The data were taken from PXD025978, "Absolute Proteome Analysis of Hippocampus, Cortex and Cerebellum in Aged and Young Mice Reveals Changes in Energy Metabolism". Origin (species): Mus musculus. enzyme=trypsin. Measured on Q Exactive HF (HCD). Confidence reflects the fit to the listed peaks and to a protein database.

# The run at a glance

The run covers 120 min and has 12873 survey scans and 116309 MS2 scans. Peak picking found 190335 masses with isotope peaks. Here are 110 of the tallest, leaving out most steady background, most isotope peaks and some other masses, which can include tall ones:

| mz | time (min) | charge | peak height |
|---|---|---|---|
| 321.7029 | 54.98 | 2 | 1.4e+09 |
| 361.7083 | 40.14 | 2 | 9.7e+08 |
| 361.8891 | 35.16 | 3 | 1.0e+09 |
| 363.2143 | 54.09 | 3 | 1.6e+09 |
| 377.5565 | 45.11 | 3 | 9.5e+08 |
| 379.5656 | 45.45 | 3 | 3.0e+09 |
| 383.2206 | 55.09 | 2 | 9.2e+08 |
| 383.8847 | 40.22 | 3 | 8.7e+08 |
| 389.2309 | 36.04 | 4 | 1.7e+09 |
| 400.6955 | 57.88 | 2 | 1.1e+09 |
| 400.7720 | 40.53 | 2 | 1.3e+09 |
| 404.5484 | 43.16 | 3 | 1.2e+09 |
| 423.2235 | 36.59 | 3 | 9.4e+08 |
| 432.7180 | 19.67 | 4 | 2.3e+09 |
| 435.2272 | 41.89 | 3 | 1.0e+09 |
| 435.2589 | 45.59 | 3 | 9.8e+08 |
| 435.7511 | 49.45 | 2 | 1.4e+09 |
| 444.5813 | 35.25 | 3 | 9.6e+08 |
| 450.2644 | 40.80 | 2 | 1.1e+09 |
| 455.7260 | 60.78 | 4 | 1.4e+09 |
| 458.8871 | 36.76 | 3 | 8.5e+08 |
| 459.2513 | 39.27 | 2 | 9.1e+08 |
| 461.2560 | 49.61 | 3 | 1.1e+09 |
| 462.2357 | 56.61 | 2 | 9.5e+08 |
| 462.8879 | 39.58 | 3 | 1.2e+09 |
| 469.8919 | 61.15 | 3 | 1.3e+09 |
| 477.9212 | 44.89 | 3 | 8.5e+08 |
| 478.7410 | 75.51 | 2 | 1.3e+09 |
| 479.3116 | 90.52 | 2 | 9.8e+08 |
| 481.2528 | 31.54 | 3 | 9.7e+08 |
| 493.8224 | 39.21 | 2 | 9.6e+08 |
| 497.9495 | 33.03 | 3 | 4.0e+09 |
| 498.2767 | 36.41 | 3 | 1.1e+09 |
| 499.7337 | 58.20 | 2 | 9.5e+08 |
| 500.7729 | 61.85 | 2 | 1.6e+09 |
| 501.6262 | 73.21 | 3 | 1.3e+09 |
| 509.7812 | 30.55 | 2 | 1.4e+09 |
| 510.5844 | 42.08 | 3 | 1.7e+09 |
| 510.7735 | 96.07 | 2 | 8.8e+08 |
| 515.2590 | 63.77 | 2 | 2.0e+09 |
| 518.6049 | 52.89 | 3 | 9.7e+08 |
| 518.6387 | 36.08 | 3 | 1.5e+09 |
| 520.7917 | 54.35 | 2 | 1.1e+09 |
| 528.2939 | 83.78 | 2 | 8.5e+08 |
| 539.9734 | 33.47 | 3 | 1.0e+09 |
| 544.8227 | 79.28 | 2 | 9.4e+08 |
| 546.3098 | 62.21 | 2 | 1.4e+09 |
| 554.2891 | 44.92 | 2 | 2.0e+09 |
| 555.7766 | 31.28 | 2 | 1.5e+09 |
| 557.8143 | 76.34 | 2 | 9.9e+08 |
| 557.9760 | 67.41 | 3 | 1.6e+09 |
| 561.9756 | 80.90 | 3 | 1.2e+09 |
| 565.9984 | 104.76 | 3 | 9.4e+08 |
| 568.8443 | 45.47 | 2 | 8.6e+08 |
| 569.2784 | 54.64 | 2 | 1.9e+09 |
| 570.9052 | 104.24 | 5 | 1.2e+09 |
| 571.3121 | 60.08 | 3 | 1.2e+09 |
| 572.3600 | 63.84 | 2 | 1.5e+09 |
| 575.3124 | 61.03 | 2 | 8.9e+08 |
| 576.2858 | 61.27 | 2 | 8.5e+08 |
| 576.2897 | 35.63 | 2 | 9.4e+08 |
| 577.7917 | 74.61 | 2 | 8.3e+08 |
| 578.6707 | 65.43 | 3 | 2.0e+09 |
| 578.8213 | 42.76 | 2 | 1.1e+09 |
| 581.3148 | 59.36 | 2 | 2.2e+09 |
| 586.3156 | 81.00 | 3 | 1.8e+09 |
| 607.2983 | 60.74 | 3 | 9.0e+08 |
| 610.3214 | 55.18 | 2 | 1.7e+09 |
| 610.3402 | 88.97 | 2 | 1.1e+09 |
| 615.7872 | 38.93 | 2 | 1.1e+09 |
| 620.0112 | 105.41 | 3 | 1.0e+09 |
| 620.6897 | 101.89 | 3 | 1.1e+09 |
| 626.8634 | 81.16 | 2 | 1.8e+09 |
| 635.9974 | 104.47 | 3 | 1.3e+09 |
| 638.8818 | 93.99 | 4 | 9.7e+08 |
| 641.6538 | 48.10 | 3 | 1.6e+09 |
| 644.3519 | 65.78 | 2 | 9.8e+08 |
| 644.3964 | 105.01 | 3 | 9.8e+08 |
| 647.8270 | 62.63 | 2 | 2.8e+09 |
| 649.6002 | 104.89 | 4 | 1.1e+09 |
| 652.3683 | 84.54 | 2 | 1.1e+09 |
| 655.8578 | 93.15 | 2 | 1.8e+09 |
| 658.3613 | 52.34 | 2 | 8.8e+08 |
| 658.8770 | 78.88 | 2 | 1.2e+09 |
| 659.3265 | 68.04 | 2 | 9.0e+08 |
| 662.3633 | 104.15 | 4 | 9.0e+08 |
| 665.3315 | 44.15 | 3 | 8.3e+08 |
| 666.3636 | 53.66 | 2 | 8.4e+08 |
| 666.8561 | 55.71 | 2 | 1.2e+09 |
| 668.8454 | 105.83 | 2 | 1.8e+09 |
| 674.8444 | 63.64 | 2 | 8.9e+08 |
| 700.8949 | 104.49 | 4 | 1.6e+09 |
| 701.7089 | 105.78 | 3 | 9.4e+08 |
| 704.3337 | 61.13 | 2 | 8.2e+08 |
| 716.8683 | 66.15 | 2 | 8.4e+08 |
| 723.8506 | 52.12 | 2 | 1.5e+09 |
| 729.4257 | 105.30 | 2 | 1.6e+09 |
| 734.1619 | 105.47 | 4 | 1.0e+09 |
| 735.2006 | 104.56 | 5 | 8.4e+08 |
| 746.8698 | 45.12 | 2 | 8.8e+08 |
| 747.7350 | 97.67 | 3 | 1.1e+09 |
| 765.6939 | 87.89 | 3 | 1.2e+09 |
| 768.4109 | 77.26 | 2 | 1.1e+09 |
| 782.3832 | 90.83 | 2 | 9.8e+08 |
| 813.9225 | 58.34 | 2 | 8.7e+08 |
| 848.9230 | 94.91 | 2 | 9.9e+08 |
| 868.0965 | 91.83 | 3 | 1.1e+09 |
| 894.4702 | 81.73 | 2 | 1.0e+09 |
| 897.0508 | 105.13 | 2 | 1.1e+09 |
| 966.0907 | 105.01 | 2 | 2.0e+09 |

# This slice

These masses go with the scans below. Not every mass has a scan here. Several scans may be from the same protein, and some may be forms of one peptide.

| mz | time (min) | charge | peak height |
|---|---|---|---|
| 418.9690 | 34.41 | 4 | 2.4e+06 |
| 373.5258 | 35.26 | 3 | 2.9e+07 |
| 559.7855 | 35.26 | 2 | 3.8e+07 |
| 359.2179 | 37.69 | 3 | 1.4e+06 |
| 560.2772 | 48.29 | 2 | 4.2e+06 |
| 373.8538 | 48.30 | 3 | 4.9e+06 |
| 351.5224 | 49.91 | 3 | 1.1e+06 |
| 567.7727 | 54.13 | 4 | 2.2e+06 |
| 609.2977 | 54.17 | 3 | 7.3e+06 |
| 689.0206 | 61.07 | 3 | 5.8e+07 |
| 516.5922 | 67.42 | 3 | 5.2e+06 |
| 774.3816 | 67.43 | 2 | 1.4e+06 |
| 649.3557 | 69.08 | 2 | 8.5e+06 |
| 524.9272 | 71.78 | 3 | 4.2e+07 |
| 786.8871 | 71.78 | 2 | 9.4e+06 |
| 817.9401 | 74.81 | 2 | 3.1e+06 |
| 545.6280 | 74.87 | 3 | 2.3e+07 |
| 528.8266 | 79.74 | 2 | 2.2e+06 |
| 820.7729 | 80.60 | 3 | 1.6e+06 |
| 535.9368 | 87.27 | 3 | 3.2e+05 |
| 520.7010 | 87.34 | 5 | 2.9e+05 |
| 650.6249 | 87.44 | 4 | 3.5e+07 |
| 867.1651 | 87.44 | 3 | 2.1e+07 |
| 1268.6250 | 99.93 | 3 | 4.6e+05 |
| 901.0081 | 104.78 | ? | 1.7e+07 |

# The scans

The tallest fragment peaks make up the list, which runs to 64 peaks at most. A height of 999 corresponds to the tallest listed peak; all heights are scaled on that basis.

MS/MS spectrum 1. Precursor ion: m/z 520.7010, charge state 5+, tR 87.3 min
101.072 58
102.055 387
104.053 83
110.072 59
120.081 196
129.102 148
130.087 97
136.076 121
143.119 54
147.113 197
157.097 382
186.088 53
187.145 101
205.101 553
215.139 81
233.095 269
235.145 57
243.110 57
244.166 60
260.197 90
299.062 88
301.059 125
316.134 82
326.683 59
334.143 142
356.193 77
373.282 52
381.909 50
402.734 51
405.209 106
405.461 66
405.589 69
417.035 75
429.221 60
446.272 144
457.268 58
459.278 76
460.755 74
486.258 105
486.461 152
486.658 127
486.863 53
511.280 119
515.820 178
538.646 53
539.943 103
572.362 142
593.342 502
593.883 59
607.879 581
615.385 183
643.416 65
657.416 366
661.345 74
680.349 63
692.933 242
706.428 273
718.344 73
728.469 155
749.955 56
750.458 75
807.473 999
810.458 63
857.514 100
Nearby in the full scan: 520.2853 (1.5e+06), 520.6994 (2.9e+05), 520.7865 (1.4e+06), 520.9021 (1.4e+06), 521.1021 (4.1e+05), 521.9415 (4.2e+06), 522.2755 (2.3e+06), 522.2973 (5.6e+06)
Best candidate: GRVTPRHILLAVANDEELNQLLK
Conf.: 99%
Peak assignments: 101.072: Imm-Q | 102.055: Imm-E | 110.072: Imm-H | 129.102: y1-H2O | 130.087: y1-NH3 | 147.113: y1 | 186.088: internal AN | 187.145: y3²⁺ | 243.110: internal NQ | 260.197: y2 | 356.193: internal LNQ | 373.282: y3 | 381.909: b10³⁺ | 402.734: b7²⁺ | 405.589: b11³⁺ | 459.278: b8²⁺ | 515.820: b9²⁺ | 538.646: b15³⁺ | 572.362: b10²⁺ | 607.879: b11²⁺ | 615.385: y5 | 657.416: b12²⁺ | 692.933: b13²⁺ | 728.469: y6 | 749.955: b14²⁺ | 750.458: b14²⁺ M+1 | 807.473: b15²⁺ | 857.514: y7
Probable co-eluting peptide: TMTLFSALR, charge 2, m/z 520.29; its peaks: 233.095: b2 | 334.143: b3 | 446.272: y4 | 593.342: y5 | 706.428: y6

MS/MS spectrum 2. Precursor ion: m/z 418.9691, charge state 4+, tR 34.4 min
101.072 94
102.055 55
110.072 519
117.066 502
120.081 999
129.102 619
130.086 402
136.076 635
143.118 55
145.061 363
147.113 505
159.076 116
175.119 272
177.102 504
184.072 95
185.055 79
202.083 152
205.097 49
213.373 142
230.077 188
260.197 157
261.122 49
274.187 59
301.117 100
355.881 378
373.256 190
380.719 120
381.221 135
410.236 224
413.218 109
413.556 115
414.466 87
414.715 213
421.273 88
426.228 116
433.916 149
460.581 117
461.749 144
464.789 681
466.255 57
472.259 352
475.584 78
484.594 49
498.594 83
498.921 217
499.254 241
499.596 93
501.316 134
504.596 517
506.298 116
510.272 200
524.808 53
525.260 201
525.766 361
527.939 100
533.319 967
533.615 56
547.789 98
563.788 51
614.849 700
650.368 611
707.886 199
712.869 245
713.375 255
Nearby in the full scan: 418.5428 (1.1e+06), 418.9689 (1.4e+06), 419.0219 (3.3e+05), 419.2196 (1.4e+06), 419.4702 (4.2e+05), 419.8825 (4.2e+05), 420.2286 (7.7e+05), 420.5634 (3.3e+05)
Best candidate: GSNDAYHSRAIQVVR
Conf.: 99%
Peak assignments: 101.072: Imm-Q | 110.072: Imm-H | 117.066: a2 | 136.076: Imm-Y | 145.061: b2 | 175.119: y1 | 184.072: internal SN-H2O | 202.083: internal SN | 230.077: internal ND | 274.187: y2 | 301.117: internal NDA | 355.881: y9³⁺ | 373.256: y3 | 410.236: y10³⁺ | 414.466: p-H2O⁴⁺ | 414.715: p-NH3⁴⁺ | 421.273: y7²⁺ | 433.916: y11³⁺ | 464.789: y8²⁺ | 472.259: y12³⁺ | 501.316: y4 | 510.272: y13³⁺ | 524.808: y9-NH3²⁺ | 533.319: y9²⁺ | 614.849: y10²⁺ | 650.368: y11²⁺ | 707.886: y12²⁺

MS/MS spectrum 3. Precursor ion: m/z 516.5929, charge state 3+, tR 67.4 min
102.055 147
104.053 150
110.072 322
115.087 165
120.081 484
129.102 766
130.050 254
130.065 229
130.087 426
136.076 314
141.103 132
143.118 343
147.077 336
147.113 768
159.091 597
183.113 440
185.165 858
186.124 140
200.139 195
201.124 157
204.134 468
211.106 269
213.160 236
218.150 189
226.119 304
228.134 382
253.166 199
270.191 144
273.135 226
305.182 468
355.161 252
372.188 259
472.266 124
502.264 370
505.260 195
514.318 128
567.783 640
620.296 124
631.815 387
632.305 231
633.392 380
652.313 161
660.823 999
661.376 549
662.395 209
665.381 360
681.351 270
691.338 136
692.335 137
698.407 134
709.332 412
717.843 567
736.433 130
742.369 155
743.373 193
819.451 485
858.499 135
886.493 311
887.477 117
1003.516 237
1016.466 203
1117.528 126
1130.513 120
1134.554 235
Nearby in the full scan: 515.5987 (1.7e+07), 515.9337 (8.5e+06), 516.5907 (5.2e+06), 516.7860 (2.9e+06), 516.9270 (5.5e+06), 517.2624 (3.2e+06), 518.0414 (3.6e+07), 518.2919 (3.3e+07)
Best candidate: LNWMNLRDAETGK
Conf.: 99%
Peak assignments: 102.055: Imm-E | 104.053: Imm-M | 129.102: y1-H2O | 130.087: y1-NH3 | 147.113: y1 | 159.091: Imm-W | 186.124: y2-H2O | 200.139: a2 | 204.134: y2 | 211.106: b2-NH3 | 228.134: b2 | 270.191: internal LR | 305.182: y3 | 502.264: y9²⁺ | 505.260: y5 | 567.783: y10²⁺ | 652.313: y11-NH3²⁺ | 660.823: y11²⁺ | 709.332: y12-NH3²⁺ | 717.843: y12²⁺ | 1003.516: y9 | 1117.528: y10-NH3 | 1134.554: y10

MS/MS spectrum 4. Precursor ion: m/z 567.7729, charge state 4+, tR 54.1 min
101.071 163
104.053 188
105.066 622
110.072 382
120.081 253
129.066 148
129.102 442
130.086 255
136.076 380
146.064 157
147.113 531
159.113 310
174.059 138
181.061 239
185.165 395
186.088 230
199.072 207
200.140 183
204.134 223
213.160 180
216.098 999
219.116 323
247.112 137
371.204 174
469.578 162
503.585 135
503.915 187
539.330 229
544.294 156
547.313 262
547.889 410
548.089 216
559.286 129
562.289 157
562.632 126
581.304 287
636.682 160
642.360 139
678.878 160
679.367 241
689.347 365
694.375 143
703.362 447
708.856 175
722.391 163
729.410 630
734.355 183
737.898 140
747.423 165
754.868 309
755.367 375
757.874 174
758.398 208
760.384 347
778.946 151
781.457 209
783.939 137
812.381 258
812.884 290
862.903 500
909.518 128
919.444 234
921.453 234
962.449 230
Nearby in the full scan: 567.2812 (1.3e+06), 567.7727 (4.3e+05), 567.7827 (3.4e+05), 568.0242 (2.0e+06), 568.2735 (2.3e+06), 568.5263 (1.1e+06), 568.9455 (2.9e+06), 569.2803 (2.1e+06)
Best candidate: SQTNLTDCPFHDQPHLMRK
Conf.: 99%
Peak assignments: 101.071: Imm-Q | 104.053: Imm-M | 110.072: Imm-H | 120.081: Imm-F | 129.102: y1-H2O | 130.086: y1-NH3 | 147.113: y1 | 199.072: b2-NH3 | 216.098: b2 | 503.585: y12³⁺ | 503.915: y12³⁺ M+1 | 581.304: y9²⁺ | 703.362: y11²⁺ | 754.868: y12²⁺ | 755.367: y12²⁺ M+1 | 781.457: y6 | 812.381: y13²⁺ | 812.884: y13²⁺ M+1 | 862.903: y14²⁺ | 909.518: y7 | 919.444: y15²⁺

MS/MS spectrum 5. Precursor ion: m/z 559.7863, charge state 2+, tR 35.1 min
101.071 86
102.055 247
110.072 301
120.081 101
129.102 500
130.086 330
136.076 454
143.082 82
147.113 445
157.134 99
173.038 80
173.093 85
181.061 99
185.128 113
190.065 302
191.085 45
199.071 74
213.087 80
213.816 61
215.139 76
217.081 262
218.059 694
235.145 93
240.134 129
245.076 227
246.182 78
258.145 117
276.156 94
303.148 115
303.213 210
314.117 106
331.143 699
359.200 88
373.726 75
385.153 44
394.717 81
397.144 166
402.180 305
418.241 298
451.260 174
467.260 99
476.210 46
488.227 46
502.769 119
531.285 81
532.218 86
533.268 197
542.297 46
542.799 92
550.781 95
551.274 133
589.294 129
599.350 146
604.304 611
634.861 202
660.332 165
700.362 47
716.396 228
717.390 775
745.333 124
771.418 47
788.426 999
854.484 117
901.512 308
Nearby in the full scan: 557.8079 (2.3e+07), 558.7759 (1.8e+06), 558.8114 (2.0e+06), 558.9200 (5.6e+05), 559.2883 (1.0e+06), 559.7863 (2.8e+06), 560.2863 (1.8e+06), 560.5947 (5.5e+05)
Best candidate: NCLALADDRK
Conf.: 99%
Peak assignments: 129.102: y1-H2O | 130.086: y1-NH3 | 147.113: y1 | 157.134: internal LA-CO | 185.128: internal LA | 190.065: a2 | 218.059: b2 | 303.148: a3 | 303.213: y2 | 314.117: b3-NH3 | 331.143: b3 | 359.200: y6²⁺ | 385.153: b4-NH3 | 394.717: y7²⁺ | 402.180: b4 | 418.241: y3 | 451.260: y8²⁺ | 533.268: y4 | 550.781: p-H2O²⁺ | 551.274: p-NH3²⁺ | 604.304: y5 | 700.362: y6-NH3 | 717.390: y6 | 788.426: y7 | 901.512: y8

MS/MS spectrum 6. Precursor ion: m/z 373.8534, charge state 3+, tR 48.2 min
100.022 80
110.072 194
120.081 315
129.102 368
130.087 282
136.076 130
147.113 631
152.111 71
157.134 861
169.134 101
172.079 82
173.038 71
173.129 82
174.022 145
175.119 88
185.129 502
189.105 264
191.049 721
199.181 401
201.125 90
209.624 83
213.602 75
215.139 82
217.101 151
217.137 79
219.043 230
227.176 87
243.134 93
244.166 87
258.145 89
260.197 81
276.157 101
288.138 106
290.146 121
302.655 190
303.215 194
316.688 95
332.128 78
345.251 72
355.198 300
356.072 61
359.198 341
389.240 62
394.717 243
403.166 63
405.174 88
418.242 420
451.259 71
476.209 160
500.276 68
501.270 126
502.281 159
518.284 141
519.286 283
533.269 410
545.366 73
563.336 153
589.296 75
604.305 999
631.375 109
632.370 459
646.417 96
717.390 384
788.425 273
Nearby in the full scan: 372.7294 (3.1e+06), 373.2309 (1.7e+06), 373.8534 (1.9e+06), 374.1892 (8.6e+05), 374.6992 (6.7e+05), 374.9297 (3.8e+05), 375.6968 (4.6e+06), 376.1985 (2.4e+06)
Compared with scan 5, the neutral mass is about 0.98 Da heavier. Shared peaks include that scan's y3, y4, y5, y6, y6²⁺, y7, y7²⁺ and y8²⁺. Shifted by that mass: scan 5's b2 to 219.043, b3 to 332.128, b4 to 403.166.
Best candidate: N[+0.9840]CLALADDRK
Conf.: 98%
Peak assignments: 129.102: y1-H2O | 130.087: y1-NH3 | 147.113: y1 | 152.111: y2²⁺ | 157.134: internal LA-CO | 185.129: internal LA | 189.105: internal CL-CO | 191.049: a2 | 209.624: y3²⁺ | 217.101: internal CL | 219.043: b2 | 288.138: internal CLA | 302.655: y5²⁺ | 303.215: y2 | 332.128: b3 | 359.198: y6²⁺ | 394.717: y7²⁺ | 403.166: b4 | 418.242: y3 | 451.259: y8²⁺ | 533.269: y4 | 604.305: y5 | 717.390: y6 | 788.425: y7

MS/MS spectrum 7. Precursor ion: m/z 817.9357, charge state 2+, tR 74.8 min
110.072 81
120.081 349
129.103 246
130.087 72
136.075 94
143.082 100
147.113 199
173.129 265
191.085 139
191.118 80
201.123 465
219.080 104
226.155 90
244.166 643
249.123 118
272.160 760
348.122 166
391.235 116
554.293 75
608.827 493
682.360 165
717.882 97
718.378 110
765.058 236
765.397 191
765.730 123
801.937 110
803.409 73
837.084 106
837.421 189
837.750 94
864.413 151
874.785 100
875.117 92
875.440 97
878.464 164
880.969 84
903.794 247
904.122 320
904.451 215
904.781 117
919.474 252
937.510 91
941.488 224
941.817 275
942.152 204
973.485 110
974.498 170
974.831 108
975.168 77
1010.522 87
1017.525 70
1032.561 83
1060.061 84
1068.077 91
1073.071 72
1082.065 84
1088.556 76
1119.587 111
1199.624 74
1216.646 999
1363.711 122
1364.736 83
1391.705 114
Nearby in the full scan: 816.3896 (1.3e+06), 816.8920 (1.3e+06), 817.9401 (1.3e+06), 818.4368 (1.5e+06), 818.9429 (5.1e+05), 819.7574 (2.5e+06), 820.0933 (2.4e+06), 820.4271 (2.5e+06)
Best candidate: SIAFPSIGSGRNGFPK
Conf.: 99%
Peak assignments: 120.081: Imm-F | 129.103: y1-H2O | 130.087: y1-NH3 | 147.113: y1 | 173.129: a2 | 201.123: b2 | 226.155: y2-H2O | 244.166: y2 | 272.160: b3 | 391.235: y3 | 608.827: y12²⁺ | 682.360: y13²⁺ | 717.882: y14²⁺ | 718.378: y14²⁺ M+1 | 919.474: y9 | 1032.561: y10 | 1119.587: y11 | 1199.624: y12-NH3 | 1216.646: y12 | 1363.711: y13 | 1391.705: b14

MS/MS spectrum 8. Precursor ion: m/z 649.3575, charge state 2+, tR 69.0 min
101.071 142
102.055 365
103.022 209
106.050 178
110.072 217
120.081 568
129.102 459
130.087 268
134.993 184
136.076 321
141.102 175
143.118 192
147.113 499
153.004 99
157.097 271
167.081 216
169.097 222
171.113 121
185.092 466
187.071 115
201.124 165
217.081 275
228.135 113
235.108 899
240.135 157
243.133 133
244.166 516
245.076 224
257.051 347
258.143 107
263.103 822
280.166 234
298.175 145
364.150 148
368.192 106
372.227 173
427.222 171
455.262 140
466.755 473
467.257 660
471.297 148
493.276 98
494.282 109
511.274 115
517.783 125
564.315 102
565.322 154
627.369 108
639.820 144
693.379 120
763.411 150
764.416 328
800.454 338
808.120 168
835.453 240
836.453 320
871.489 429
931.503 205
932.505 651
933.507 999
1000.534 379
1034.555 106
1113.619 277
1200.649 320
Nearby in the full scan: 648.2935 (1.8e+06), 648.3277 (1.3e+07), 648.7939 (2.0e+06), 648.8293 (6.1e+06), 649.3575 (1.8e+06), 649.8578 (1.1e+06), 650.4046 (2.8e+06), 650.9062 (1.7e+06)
Best candidate: PSLEASLEVGAPK
Conf.: 99%
Peak assignments: 102.055: Imm-E | 129.102: y1-H2O | 130.087: y1-NH3 | 147.113: y1 | 157.097: a2 | 167.081: b2-H2O | 185.092: b2 | 228.135: internal VGA | 244.166: y2 | 280.166: b3-H2O | 298.175: b3 | 372.227: y4 | 427.222: b4 | 471.297: y5 | 800.454: y8 | 871.489: y9 | 1000.534: y10 | 1113.619: y11 | 1200.649: y12

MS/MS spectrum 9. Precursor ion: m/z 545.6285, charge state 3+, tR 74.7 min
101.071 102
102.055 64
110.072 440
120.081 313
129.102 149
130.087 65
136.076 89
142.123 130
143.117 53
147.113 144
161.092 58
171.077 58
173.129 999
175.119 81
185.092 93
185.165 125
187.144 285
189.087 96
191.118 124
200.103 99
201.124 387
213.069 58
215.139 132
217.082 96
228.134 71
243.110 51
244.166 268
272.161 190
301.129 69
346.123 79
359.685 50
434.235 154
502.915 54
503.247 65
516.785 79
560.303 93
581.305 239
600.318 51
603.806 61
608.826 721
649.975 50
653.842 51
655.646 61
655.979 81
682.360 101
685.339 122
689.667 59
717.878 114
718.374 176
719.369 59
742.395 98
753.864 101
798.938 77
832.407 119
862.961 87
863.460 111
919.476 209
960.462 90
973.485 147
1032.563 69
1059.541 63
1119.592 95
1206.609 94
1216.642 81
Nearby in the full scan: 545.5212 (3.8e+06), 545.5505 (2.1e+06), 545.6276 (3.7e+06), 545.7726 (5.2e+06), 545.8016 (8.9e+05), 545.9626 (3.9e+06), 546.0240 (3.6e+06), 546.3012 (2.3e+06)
Same neutral mass as scan 7, at another charge and at about the same time. Shared peaks include scan 7's y2, y9, y10, y11, y12, y12²⁺, y13²⁺ and y14²⁺.
Best candidate: SIAFPSIGSGRNGFPK
Conf.: 99%
Peak assignments: 120.081: Imm-F | 129.102: y1-H2O | 130.087: y1-NH3 | 147.113: y1 | 173.129: a2 | 185.092: internal PS | 201.124: b2 | 244.166: y2 | 272.161: b3 | 516.785: y10²⁺ | 560.303: y11²⁺ | 600.318: y12-NH3²⁺ | 608.826: y12²⁺ | 682.360: y13²⁺ | 717.878: y14²⁺ | 718.374: y14²⁺ M+1 | 919.476: y9 | 1032.563: y10 | 1119.592: y11 | 1216.642: y12
Probable co-eluting peptide: ITSEELHYFVQNHFTSAR, charge 4, m/z 545.52; its peaks: 175.119: y1 | 215.139: b2 | 434.235: y4 | 581.305: y5 | 832.407: y7 | 960.462: y8 | 1059.541: y9 | 1206.609: y10

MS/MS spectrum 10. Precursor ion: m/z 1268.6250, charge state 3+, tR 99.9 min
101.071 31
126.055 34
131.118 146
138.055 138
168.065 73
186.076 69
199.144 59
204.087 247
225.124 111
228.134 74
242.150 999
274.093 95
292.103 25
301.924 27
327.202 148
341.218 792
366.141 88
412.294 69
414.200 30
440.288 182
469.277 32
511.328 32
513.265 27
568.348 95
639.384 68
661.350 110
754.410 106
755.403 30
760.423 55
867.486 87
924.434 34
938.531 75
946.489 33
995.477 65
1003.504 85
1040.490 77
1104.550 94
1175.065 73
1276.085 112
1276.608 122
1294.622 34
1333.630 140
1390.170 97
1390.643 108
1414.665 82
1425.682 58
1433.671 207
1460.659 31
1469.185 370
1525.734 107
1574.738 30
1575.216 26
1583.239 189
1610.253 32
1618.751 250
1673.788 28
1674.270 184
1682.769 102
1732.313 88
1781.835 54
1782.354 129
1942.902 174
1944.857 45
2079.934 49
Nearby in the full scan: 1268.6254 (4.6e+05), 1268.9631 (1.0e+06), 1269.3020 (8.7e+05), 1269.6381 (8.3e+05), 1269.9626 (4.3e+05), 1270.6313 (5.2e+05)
Best candidate: LQVVQADIASIDSDAVVHPTNTDFYTGGEVGNTLEK
Conf.: 99%
Peak assignments: 101.071: Imm-Q | 199.144: internal VV | 225.124: b2-NH3 | 228.134: internal QV | 242.150: b2 | 327.202: internal QVV | 341.218: b3 | 412.294: a4 | 414.200: internal VQAD | 440.288: b4 | 568.348: b5 | 639.384: b6 | 661.350: y6 | 754.410: b7 | 760.423: y7 | 867.486: b8 | 938.531: b9 | 946.489: y9 | 1003.504: y10 | 1040.490: y19²⁺ | 1104.550: y11 | 1175.065: y22²⁺ | 1276.085: y24²⁺ | 1333.630: y25²⁺ | 1390.170: y26²⁺ | 1414.665: y13 | 1433.671: y27²⁺ | 1460.659: y28-NH3²⁺ | 1469.185: y28²⁺ | 1525.734: y29²⁺ | 1574.738: y30-NH3²⁺ | 1583.239: y30²⁺ | 1610.253: y31-NH3²⁺ | 1618.751: y31²⁺ | 1673.788: y32-H2O²⁺ | 1674.270: y32-NH3²⁺ | 1682.769: y32²⁺ | 1732.313: y33²⁺ | 1781.835: y34²⁺ | 1942.902: y18 | 2079.934: y19

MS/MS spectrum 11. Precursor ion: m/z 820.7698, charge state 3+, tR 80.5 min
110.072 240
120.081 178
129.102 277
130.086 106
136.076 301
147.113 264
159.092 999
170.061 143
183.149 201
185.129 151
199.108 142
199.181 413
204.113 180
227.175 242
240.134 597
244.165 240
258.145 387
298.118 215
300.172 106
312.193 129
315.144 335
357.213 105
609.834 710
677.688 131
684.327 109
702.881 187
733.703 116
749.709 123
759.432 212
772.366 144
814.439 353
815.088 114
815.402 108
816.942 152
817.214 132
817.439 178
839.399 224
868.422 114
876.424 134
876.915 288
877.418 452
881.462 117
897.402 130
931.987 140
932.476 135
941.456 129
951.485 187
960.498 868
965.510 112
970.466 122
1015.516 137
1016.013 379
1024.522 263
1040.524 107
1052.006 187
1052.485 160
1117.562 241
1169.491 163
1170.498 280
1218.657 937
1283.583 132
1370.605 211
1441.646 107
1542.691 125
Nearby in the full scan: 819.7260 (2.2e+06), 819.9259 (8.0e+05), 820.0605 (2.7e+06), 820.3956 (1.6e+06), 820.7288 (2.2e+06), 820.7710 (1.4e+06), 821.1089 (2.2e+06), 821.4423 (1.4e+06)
Best candidate: ILWQGTEDLSVPGVEHEARVPK
Conf.: 99%
Peak assignments: 110.072: Imm-H | 129.102: y1-H2O | 130.086: y1-NH3 | 147.113: y1 | 159.092: Imm-W | 199.181: a2 | 227.175: b2 | 244.165: y2 | 300.172: internal LW | 315.144: internal WQ | 609.834: y11²⁺ | 702.881: y13²⁺ | 759.432: y14²⁺ | 815.088: p-NH3³⁺ | 816.942: y15²⁺ | 817.439: y15²⁺ M+1 | 881.462: y16²⁺ | 931.987: y17²⁺ | 951.485: y18-H2O²⁺ | 960.498: y18²⁺ | 965.510: y8 | 1015.516: y19-H2O²⁺ | 1016.013: y19-NH3²⁺ | 1024.522: y19²⁺ | 1117.562: y20²⁺ | 1218.657: y11

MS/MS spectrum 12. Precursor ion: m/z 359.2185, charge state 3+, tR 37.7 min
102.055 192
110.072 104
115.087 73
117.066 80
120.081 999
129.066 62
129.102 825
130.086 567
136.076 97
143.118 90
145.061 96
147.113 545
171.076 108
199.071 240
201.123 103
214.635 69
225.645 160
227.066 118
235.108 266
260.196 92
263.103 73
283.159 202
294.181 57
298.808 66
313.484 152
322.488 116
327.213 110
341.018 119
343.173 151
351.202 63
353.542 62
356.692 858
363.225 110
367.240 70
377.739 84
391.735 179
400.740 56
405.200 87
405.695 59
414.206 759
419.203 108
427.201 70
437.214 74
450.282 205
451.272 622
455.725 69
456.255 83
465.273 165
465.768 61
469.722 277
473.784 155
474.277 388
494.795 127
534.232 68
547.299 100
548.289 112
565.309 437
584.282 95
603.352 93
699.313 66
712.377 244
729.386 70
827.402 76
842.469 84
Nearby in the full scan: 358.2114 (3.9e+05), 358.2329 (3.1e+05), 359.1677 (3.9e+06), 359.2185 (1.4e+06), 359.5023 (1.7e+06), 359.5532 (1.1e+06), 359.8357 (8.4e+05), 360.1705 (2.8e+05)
Best candidate: ARDILRGFK
Conf.: 75%
Other candidates: something unlisted - 25%
Peak assignments: 120.081: Imm-F | 129.102: y1-H2O | 130.086: y1-NH3 | 147.113: y1 | 294.181: y2 | 327.213: internal LRG | 343.173: b3 | 351.202: y3 | 353.542: p-NH3³⁺ | 363.225: b6²⁺ | 367.240: y6²⁺ | 391.735: b7²⁺ | 456.255: b4 | 465.273: b8²⁺
Probable co-eluting peptide: M[+15.9949]TDFDRFK, charge 3, m/z 359.17; its peaks: 450.282: y3 | 565.309: y4 | 712.377: y5 | 827.402: y6

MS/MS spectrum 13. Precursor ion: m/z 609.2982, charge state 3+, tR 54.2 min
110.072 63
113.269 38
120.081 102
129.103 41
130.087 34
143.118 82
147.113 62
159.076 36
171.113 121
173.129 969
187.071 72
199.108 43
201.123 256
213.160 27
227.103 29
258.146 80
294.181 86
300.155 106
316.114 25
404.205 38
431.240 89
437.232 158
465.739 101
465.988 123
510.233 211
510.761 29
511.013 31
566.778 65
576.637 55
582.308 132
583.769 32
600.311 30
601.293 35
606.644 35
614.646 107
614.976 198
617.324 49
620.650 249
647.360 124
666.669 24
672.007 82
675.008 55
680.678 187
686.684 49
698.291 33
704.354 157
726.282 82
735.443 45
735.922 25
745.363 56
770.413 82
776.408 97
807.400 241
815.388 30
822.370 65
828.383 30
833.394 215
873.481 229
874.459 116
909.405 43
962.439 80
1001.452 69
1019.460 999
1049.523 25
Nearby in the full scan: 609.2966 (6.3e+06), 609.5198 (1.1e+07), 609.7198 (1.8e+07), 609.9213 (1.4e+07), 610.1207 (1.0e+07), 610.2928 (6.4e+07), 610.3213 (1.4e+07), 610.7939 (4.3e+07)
Best candidate: AVSRELNFSSAEQMEK
Conf.: 90%
Peak assignments: 120.081: Imm-F | 129.103: y1-H2O | 130.087: y1-NH3 | 143.118: a2 | 147.113: y1 | 171.113: b2 | 258.146: b3 | 770.413: b7 | 822.370: y7 | 828.383: y14²⁺ | 909.405: y8
Probable co-eluting peptide: SLGEESWHFK, charge 2, m/z 610.29; its peaks: 201.123: b2 | 294.181: y2 | 431.240: y3 | 617.324: y4 | 704.354: y5 | 833.394: y6 | 962.439: y7 | 1019.460: y8

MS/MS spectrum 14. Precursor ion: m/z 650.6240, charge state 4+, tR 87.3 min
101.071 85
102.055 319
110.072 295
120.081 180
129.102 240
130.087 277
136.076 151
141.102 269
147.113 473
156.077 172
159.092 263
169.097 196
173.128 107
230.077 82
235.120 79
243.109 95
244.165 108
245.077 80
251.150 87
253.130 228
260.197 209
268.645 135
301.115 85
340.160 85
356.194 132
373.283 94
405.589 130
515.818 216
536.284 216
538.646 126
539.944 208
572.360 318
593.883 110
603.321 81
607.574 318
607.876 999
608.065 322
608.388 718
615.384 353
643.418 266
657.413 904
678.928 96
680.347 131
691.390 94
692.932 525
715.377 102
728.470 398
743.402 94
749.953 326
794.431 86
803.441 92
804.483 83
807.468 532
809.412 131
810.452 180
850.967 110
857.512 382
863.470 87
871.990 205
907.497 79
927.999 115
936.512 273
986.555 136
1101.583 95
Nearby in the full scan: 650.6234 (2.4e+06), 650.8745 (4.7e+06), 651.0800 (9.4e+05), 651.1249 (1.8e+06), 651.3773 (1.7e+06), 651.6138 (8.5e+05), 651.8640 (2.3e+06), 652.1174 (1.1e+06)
Same neutral mass as scan 1, in a different charge state and at about the same time. Shared peaks include that scan's b15²⁺, b15³⁺, y1, y2, y3, y5, y6 and y7.
Best candidate: GRVTPRHILLAVANDEELNQLLK
Conf.: 99%
Peak assignments: 101.071: Imm-Q | 102.055: Imm-E | 110.072: Imm-H | 129.102: y1-H2O | 130.087: y1-NH3 | 147.113: y1 | 230.077: internal ND | 243.109: internal NQ | 245.077: internal DE | 251.150: internal HI | 260.197: y2 | 301.115: internal AND | 356.194: internal LNQ | 373.283: y3 | 405.589: b11³⁺ | 515.818: b9²⁺ | 538.646: b15³⁺ | 572.360: b10²⁺ | 607.876: b11²⁺ | 615.384: y5 | 657.413: b12²⁺ | 692.932: b13²⁺ | 728.470: y6 | 749.953: b14²⁺ | 807.468: b15²⁺ | 857.512: y7 | 863.470: b16-NH3²⁺ | 871.990: b16²⁺ | 927.999: b17-NH3²⁺ | 936.512: b17²⁺ | 986.555: y8 | 1101.583: y9

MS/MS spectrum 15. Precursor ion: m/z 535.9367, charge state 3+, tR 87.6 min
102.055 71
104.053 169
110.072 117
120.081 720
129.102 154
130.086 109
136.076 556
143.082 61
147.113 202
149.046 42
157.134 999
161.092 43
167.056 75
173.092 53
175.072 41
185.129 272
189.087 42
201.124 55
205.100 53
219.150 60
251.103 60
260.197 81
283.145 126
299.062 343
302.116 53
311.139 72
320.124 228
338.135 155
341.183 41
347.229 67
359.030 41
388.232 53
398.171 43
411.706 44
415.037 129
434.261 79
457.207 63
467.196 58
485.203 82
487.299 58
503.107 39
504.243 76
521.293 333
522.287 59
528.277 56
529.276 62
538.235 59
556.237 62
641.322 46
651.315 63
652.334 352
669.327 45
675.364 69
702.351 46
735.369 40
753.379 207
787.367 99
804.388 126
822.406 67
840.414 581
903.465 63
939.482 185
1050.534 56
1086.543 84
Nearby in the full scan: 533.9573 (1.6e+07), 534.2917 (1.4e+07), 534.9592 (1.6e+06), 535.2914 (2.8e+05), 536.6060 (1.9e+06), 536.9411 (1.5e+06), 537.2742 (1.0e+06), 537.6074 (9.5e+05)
Best candidate: AISSYFVST[-18.0106]M[+15.9949]SSSIK
Conf.: 45%
Other candidates: AISSYFVS[-18.0106]TM[+15.9949]SSSIK - 30%; AISS[-18.0106]YFVSTM[+15.9949]SSSIK - 5%; AIS[-18.0106]SYFVSTM[+15.9949]SSSIK - 5%
Peak assignments under the best match: 104.053: Imm-M | 120.081: Imm-F | 129.102: y1-H2O | 130.086: y1-NH3 | 136.076: Imm-Y | 147.113: y1 | 157.134: a2 | 175.072: internal SS | 185.129: b2 | 201.124: internal IS | 251.103: internal SY | 260.197: y2 | 283.145: internal YF-CO | 311.139: internal YF | 320.124: internal SSY-H2O | 338.135: internal SSY | 341.183: b4-H2O | 347.229: y3 | 398.171: internal SYF | 434.261: y4 | 485.203: internal SSYF | 504.243: b5-H2O | 521.293: y5 | 651.315: b6-H2O | 669.327: b6

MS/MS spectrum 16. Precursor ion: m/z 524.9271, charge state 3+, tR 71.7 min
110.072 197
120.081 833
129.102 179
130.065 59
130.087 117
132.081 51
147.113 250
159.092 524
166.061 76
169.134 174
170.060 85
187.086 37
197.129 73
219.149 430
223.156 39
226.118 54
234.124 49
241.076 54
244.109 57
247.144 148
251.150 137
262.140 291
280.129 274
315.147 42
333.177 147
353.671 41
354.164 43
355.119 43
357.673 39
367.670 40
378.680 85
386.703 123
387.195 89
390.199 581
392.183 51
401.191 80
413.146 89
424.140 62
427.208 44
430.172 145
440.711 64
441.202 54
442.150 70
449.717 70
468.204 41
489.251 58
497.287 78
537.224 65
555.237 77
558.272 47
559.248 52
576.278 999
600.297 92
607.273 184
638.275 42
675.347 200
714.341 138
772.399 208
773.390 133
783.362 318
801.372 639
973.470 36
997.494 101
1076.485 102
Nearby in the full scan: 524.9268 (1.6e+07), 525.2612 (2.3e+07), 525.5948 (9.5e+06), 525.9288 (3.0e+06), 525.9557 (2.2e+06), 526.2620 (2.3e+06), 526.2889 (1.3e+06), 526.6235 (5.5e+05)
Best candidate: FVIHCNSPVWGADK
Conf.: 99%
Peak assignments: 110.072: Imm-H | 120.081: Imm-F | 129.102: y1-H2O | 130.087: y1-NH3 | 147.113: y1 | 159.092: Imm-W | 169.134: internal PV-CO | 197.129: internal PV | 219.149: a2 | 223.156: internal IH-CO | 241.076: internal HC | 244.109: internal WG | 247.144: b2 | 251.150: internal IH | 262.140: y2 | 280.129: y5-NH3²⁺ | 315.147: internal WGA | 333.177: y3 | 355.119: internal HCN | 357.673: b6²⁺ | 386.703: y7²⁺ | 390.199: y4 | 392.183: b7-H2O²⁺ | 401.191: b7²⁺ | 430.172: internal WGAD | 440.711: b8-H2O²⁺ | 441.202: b8-NH3²⁺ | 442.150: internal HCNS | 449.717: b8²⁺ | 468.204: internal IHCN | 497.287: b4 | 558.272: y5-H2O | 559.248: y5-NH3 | 576.278: y5 | 600.297: b5 | 607.273: y11²⁺ | 675.347: y6 | 714.341: b6 | 772.399: y7 | 783.362: b7-H2O | 801.372: b7 | 973.470: y9 | 997.494: b9 | 1076.485: y10

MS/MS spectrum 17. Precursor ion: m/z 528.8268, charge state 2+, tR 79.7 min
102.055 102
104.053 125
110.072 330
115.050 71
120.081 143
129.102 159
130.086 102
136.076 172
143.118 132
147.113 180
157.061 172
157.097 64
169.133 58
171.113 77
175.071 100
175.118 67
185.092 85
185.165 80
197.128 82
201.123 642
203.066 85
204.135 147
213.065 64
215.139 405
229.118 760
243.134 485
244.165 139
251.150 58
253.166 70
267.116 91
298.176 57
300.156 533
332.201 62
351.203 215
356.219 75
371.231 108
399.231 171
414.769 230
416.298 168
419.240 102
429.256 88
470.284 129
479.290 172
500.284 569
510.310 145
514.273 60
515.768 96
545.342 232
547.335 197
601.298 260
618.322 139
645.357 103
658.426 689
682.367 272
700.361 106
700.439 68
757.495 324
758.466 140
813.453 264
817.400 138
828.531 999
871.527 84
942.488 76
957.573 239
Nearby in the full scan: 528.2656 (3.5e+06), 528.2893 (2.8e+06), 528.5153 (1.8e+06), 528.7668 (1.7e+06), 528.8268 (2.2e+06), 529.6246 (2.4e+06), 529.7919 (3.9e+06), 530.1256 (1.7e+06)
Best candidate: VEAVLELRK
Conf.: 99%
Peak assignments: 102.055: Imm-E | 129.102: y1-H2O | 130.086: y1-NH3 | 143.118: internal AV-CO | 147.113: y1 | 171.113: internal AV | 201.123: a2 | 215.139: internal LE-CO | 229.118: b2 | 243.134: internal LE | 300.156: b3 | 356.219: internal LEL | 414.769: y7²⁺ | 416.298: y3 | 470.284: y8-H2O²⁺ | 479.290: y8²⁺ | 545.342: y4 | 658.426: y5 | 757.495: y6 | 828.531: y7 | 957.573: y8

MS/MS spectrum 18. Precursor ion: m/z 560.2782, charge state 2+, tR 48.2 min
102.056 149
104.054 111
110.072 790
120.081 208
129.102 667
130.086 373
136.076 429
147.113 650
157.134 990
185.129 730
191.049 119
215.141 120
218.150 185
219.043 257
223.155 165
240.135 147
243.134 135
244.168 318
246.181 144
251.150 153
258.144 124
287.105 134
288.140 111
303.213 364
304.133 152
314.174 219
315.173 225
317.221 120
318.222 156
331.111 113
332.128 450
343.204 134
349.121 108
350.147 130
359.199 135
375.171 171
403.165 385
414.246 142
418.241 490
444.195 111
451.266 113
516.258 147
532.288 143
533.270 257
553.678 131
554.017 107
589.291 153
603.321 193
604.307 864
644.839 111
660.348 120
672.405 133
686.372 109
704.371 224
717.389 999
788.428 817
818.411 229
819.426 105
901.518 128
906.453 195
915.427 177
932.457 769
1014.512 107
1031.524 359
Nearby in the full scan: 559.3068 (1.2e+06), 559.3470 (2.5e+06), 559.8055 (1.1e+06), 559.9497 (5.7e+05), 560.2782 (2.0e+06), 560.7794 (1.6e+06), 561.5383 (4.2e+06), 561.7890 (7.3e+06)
Same neutral mass as scan 6, at another charge and at about the same time. Recurring here: scan 6's y1, y2, y3, y4, y5, y6, y6²⁺ and y7.
Best candidate: N[+0.9840]CLALADDRK
Conf.: 98%
Peak assignments: 129.102: y1-H2O | 130.086: y1-NH3 | 147.113: y1 | 191.049: a2 | 219.043: b2 | 288.140: internal CLA | 303.213: y2 | 304.133: a3 | 332.128: b3 | 359.199: y6²⁺ | 375.171: a4 | 403.165: b4 | 418.241: y3 | 533.270: y4 | 604.307: y5 | 717.389: y6 | 788.428: y7 | 901.518: y8

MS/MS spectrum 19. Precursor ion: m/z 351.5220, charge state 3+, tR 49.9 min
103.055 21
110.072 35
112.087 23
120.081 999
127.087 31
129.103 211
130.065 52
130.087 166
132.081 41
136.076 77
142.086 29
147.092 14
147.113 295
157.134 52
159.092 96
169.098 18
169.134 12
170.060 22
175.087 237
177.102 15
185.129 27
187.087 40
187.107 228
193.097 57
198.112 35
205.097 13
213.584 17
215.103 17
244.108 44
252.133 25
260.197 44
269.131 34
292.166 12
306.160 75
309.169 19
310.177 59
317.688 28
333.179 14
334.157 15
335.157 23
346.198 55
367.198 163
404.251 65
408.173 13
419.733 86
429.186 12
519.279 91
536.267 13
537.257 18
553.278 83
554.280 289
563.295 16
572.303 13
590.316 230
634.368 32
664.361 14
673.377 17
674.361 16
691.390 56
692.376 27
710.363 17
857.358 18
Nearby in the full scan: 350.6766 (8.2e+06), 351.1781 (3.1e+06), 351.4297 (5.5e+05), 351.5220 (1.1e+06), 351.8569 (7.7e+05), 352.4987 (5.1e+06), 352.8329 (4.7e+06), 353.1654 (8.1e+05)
Best candidate: DVFGPRFSK
Conf.: 98%
Peak assignments: 112.087: Imm-R-NH3 | 120.081: Imm-F | 129.103: y1-H2O | 130.087: y1-NH3 | 147.113: y1 | 177.102: internal FG-CO | 187.107: a2 | 205.097: internal FG | 215.103: b2 | 317.688: y5²⁺ | 346.198: y6²⁺ | 419.733: y7²⁺ | 634.368: y5 | 673.377: y6-H2O | 674.361: y6-NH3 | 691.390: y6

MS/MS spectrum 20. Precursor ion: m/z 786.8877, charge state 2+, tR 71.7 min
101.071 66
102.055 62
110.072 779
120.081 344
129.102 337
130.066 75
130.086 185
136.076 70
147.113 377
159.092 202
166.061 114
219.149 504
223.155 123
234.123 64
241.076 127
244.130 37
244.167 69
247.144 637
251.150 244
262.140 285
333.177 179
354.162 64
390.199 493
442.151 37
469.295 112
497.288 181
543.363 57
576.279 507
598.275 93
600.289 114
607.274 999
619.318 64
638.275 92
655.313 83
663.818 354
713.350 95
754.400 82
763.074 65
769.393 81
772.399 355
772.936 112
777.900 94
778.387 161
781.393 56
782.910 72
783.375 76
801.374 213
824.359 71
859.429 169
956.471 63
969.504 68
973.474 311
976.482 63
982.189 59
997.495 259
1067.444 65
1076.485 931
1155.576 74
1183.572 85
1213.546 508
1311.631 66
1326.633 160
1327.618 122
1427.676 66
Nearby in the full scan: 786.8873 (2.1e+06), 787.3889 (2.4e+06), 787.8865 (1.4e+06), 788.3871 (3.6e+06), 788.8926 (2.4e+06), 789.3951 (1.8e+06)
Same neutral mass as scan 16, at another charge and at about the same time. The peaks in common include scan 16's y2, y3, y4, y5, y7, y9, y10 and y11²⁺.
Best candidate: FVIHCNSPVWGADK
Conf.: 99%
Peak assignments: 110.072: Imm-H | 120.081: Imm-F | 129.102: y1-H2O | 130.086: y1-NH3 | 147.113: y1 | 159.092: Imm-W | 219.149: a2 | 223.155: internal IH-CO | 241.076: internal HC | 244.130: y2-H2O | 247.144: b2 | 251.150: internal IH | 262.140: y2 | 333.177: y3 | 354.162: internal IHC | 390.199: y4 | 442.151: internal HCNS | 469.295: a4 | 497.288: b4 | 576.279: y5 | 598.275: y11-H2O²⁺ | 607.274: y11²⁺ | 663.818: y12²⁺ | 713.350: y13²⁺ | 772.399: y7 | 801.374: b7 | 859.429: y8 | 969.504: a9 | 973.474: y9 | 997.495: b9 | 1076.485: y10 | 1155.576: a10 | 1183.572: b10 | 1213.546: y11 | 1311.631: b12 | 1326.633: y12

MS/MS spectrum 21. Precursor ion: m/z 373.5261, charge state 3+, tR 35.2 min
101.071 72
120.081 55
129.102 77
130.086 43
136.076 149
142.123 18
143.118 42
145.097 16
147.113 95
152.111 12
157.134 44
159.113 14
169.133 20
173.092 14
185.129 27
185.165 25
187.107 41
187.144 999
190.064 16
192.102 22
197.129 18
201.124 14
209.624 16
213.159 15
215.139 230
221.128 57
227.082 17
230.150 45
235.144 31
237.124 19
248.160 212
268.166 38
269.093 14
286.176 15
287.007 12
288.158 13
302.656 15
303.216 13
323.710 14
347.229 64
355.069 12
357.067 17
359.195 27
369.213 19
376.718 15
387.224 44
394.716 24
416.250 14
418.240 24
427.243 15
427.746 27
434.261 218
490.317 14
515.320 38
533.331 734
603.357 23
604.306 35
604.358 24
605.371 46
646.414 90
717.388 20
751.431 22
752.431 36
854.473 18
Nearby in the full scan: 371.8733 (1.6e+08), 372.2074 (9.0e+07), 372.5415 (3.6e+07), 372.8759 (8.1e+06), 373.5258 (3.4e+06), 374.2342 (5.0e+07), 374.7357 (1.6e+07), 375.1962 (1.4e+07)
The same neutral mass as scan 5, at another charge and at about the same time. The peaks in common include scan 5's y1, y2, y3, y5, y6, y6²⁺ and y7²⁺.
Best candidate: NCLALADDRK
Conf.: 90%
Peak assignments: 129.102: y1-H2O | 130.086: y1-NH3 | 147.113: y1 | 152.111: y2²⁺ | 190.064: a2 | 209.624: y3²⁺ | 302.656: y5²⁺ | 303.216: y2 | 359.195: y6²⁺ | 394.716: y7²⁺ | 418.240: y3 | 604.306: y5 | 717.388: y6

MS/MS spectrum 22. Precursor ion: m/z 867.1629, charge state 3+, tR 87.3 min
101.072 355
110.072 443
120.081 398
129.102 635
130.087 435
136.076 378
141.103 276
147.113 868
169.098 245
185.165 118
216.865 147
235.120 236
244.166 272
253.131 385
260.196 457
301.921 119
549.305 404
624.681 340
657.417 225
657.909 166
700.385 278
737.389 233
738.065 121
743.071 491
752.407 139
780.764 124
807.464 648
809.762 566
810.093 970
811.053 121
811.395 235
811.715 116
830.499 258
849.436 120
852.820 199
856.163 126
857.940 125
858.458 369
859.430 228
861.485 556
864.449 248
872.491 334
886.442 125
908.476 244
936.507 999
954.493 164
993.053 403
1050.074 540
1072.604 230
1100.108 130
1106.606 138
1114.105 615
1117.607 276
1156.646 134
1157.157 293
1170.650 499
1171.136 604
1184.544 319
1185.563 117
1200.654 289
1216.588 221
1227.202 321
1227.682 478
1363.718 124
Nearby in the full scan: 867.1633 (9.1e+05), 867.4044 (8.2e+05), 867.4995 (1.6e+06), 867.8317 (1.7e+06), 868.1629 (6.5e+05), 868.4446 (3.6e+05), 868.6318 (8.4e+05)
The same neutral mass as scan 14, at another charge and at about the same time. The peaks in common include that scan's b12²⁺, b15²⁺, b17²⁺, y1 and y2.
Best candidate: GRVTPRHILLAVANDEELNQLLK
Conf.: 90%
Peak assignments: 101.072: Imm-Q | 110.072: Imm-H | 129.102: y1-H2O | 130.087: y1-NH3 | 147.113: y1 | 260.196: y2 | 657.417: b12²⁺ | 807.464: b15²⁺ | 861.485: p-NH3³⁺ | 936.507: b17²⁺ | 993.053: b18²⁺ | 1050.074: b19²⁺ | 1114.105: b20²⁺ | 1170.650: b21²⁺ | 1227.202: b22²⁺

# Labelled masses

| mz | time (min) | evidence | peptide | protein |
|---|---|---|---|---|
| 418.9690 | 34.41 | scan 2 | GSNDAYHSRAIQVVR | Cst3 |
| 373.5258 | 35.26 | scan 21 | NCLALADDRK | Macroh2a1 |
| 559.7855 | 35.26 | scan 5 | NCLALADDRK | Macroh2a1 |
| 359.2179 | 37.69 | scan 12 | ARDILRGFK (uncertain) | Pde6d, if the peptide is right |
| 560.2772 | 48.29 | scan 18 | N[+0.9840]CLALADDRK | Macroh2a1 |
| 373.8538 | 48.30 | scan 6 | N[+0.9840]CLALADDRK | Macroh2a1 |
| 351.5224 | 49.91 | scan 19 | DVFGPRFSK | Scaf4 |
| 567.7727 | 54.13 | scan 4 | SQTNLTDCPFHDQPHLMRK | Cst3 |
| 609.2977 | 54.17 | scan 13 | AVSRELNFSSAEQMEK | Pde6d |
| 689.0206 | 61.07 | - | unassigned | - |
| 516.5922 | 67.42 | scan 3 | LNWMNLRDAETGK | Pde6d |
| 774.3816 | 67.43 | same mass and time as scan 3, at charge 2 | LNWMNLRDAETGK | Pde6d |
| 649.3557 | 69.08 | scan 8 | PSLEASLEVGAPK | Ahnak2 |
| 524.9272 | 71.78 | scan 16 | FVIHCNSPVWGADK | Macroh2a1 |
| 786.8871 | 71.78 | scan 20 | FVIHCNSPVWGADK | Macroh2a1 |
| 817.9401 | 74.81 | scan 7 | SIAFPSIGSGRNGFPK | Macroh2a1 |
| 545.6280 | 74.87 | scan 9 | SIAFPSIGSGRNGFPK | Macroh2a1 |
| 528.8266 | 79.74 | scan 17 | VEAVLELRK | Macroh2a1 |
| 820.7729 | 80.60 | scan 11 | ILWQGTEDLSVPGVEHEARVPK | Pde6d |
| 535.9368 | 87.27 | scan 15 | AISSYFVST[-18.0106]M[+15.9949]SSSIK (site uncertain) | Macroh2a1 |
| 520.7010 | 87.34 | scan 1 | GRVTPRHILLAVANDEELNQLLK | Macroh2a1 |
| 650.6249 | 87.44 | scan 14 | GRVTPRHILLAVANDEELNQLLK | Macroh2a1 |
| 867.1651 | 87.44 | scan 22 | GRVTPRHILLAVANDEELNQLLK | Macroh2a1 |
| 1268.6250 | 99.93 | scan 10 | LQVVQADIASIDSDAVVHPTNTDFYTGGEVGNTLEK | Macroh2a1 |
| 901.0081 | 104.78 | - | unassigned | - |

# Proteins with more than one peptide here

- Scans 1, 5, 6, 7, 9, 10, 14, 15, 16, 17, 18, 20, 21 and 22: 7 peptides of Core histone macro-H2A.1 (Macroh2a1, Q9QZQ8). These scans cover residues 74-96, 197-232, 239-247, 269-282, 293-302, 305-320 and 330-344 of its 369 residues.
- Scans 2 and 4: 2 peptides of Cystatin-C (Cst3, P21460). These scans cover residues 57-71 and 96-114 of its 140 residues.
- Scans 3, 11 and 13: 3 peptides of Retinal rod rhodopsin-sensitive cGMP 3',5'-cyclic phosphodiesterase subunit delta (Pde6d, O55057). These scans cover residues 17-51 and 58-73 of its 150 residues. Scan 12 may belong here too.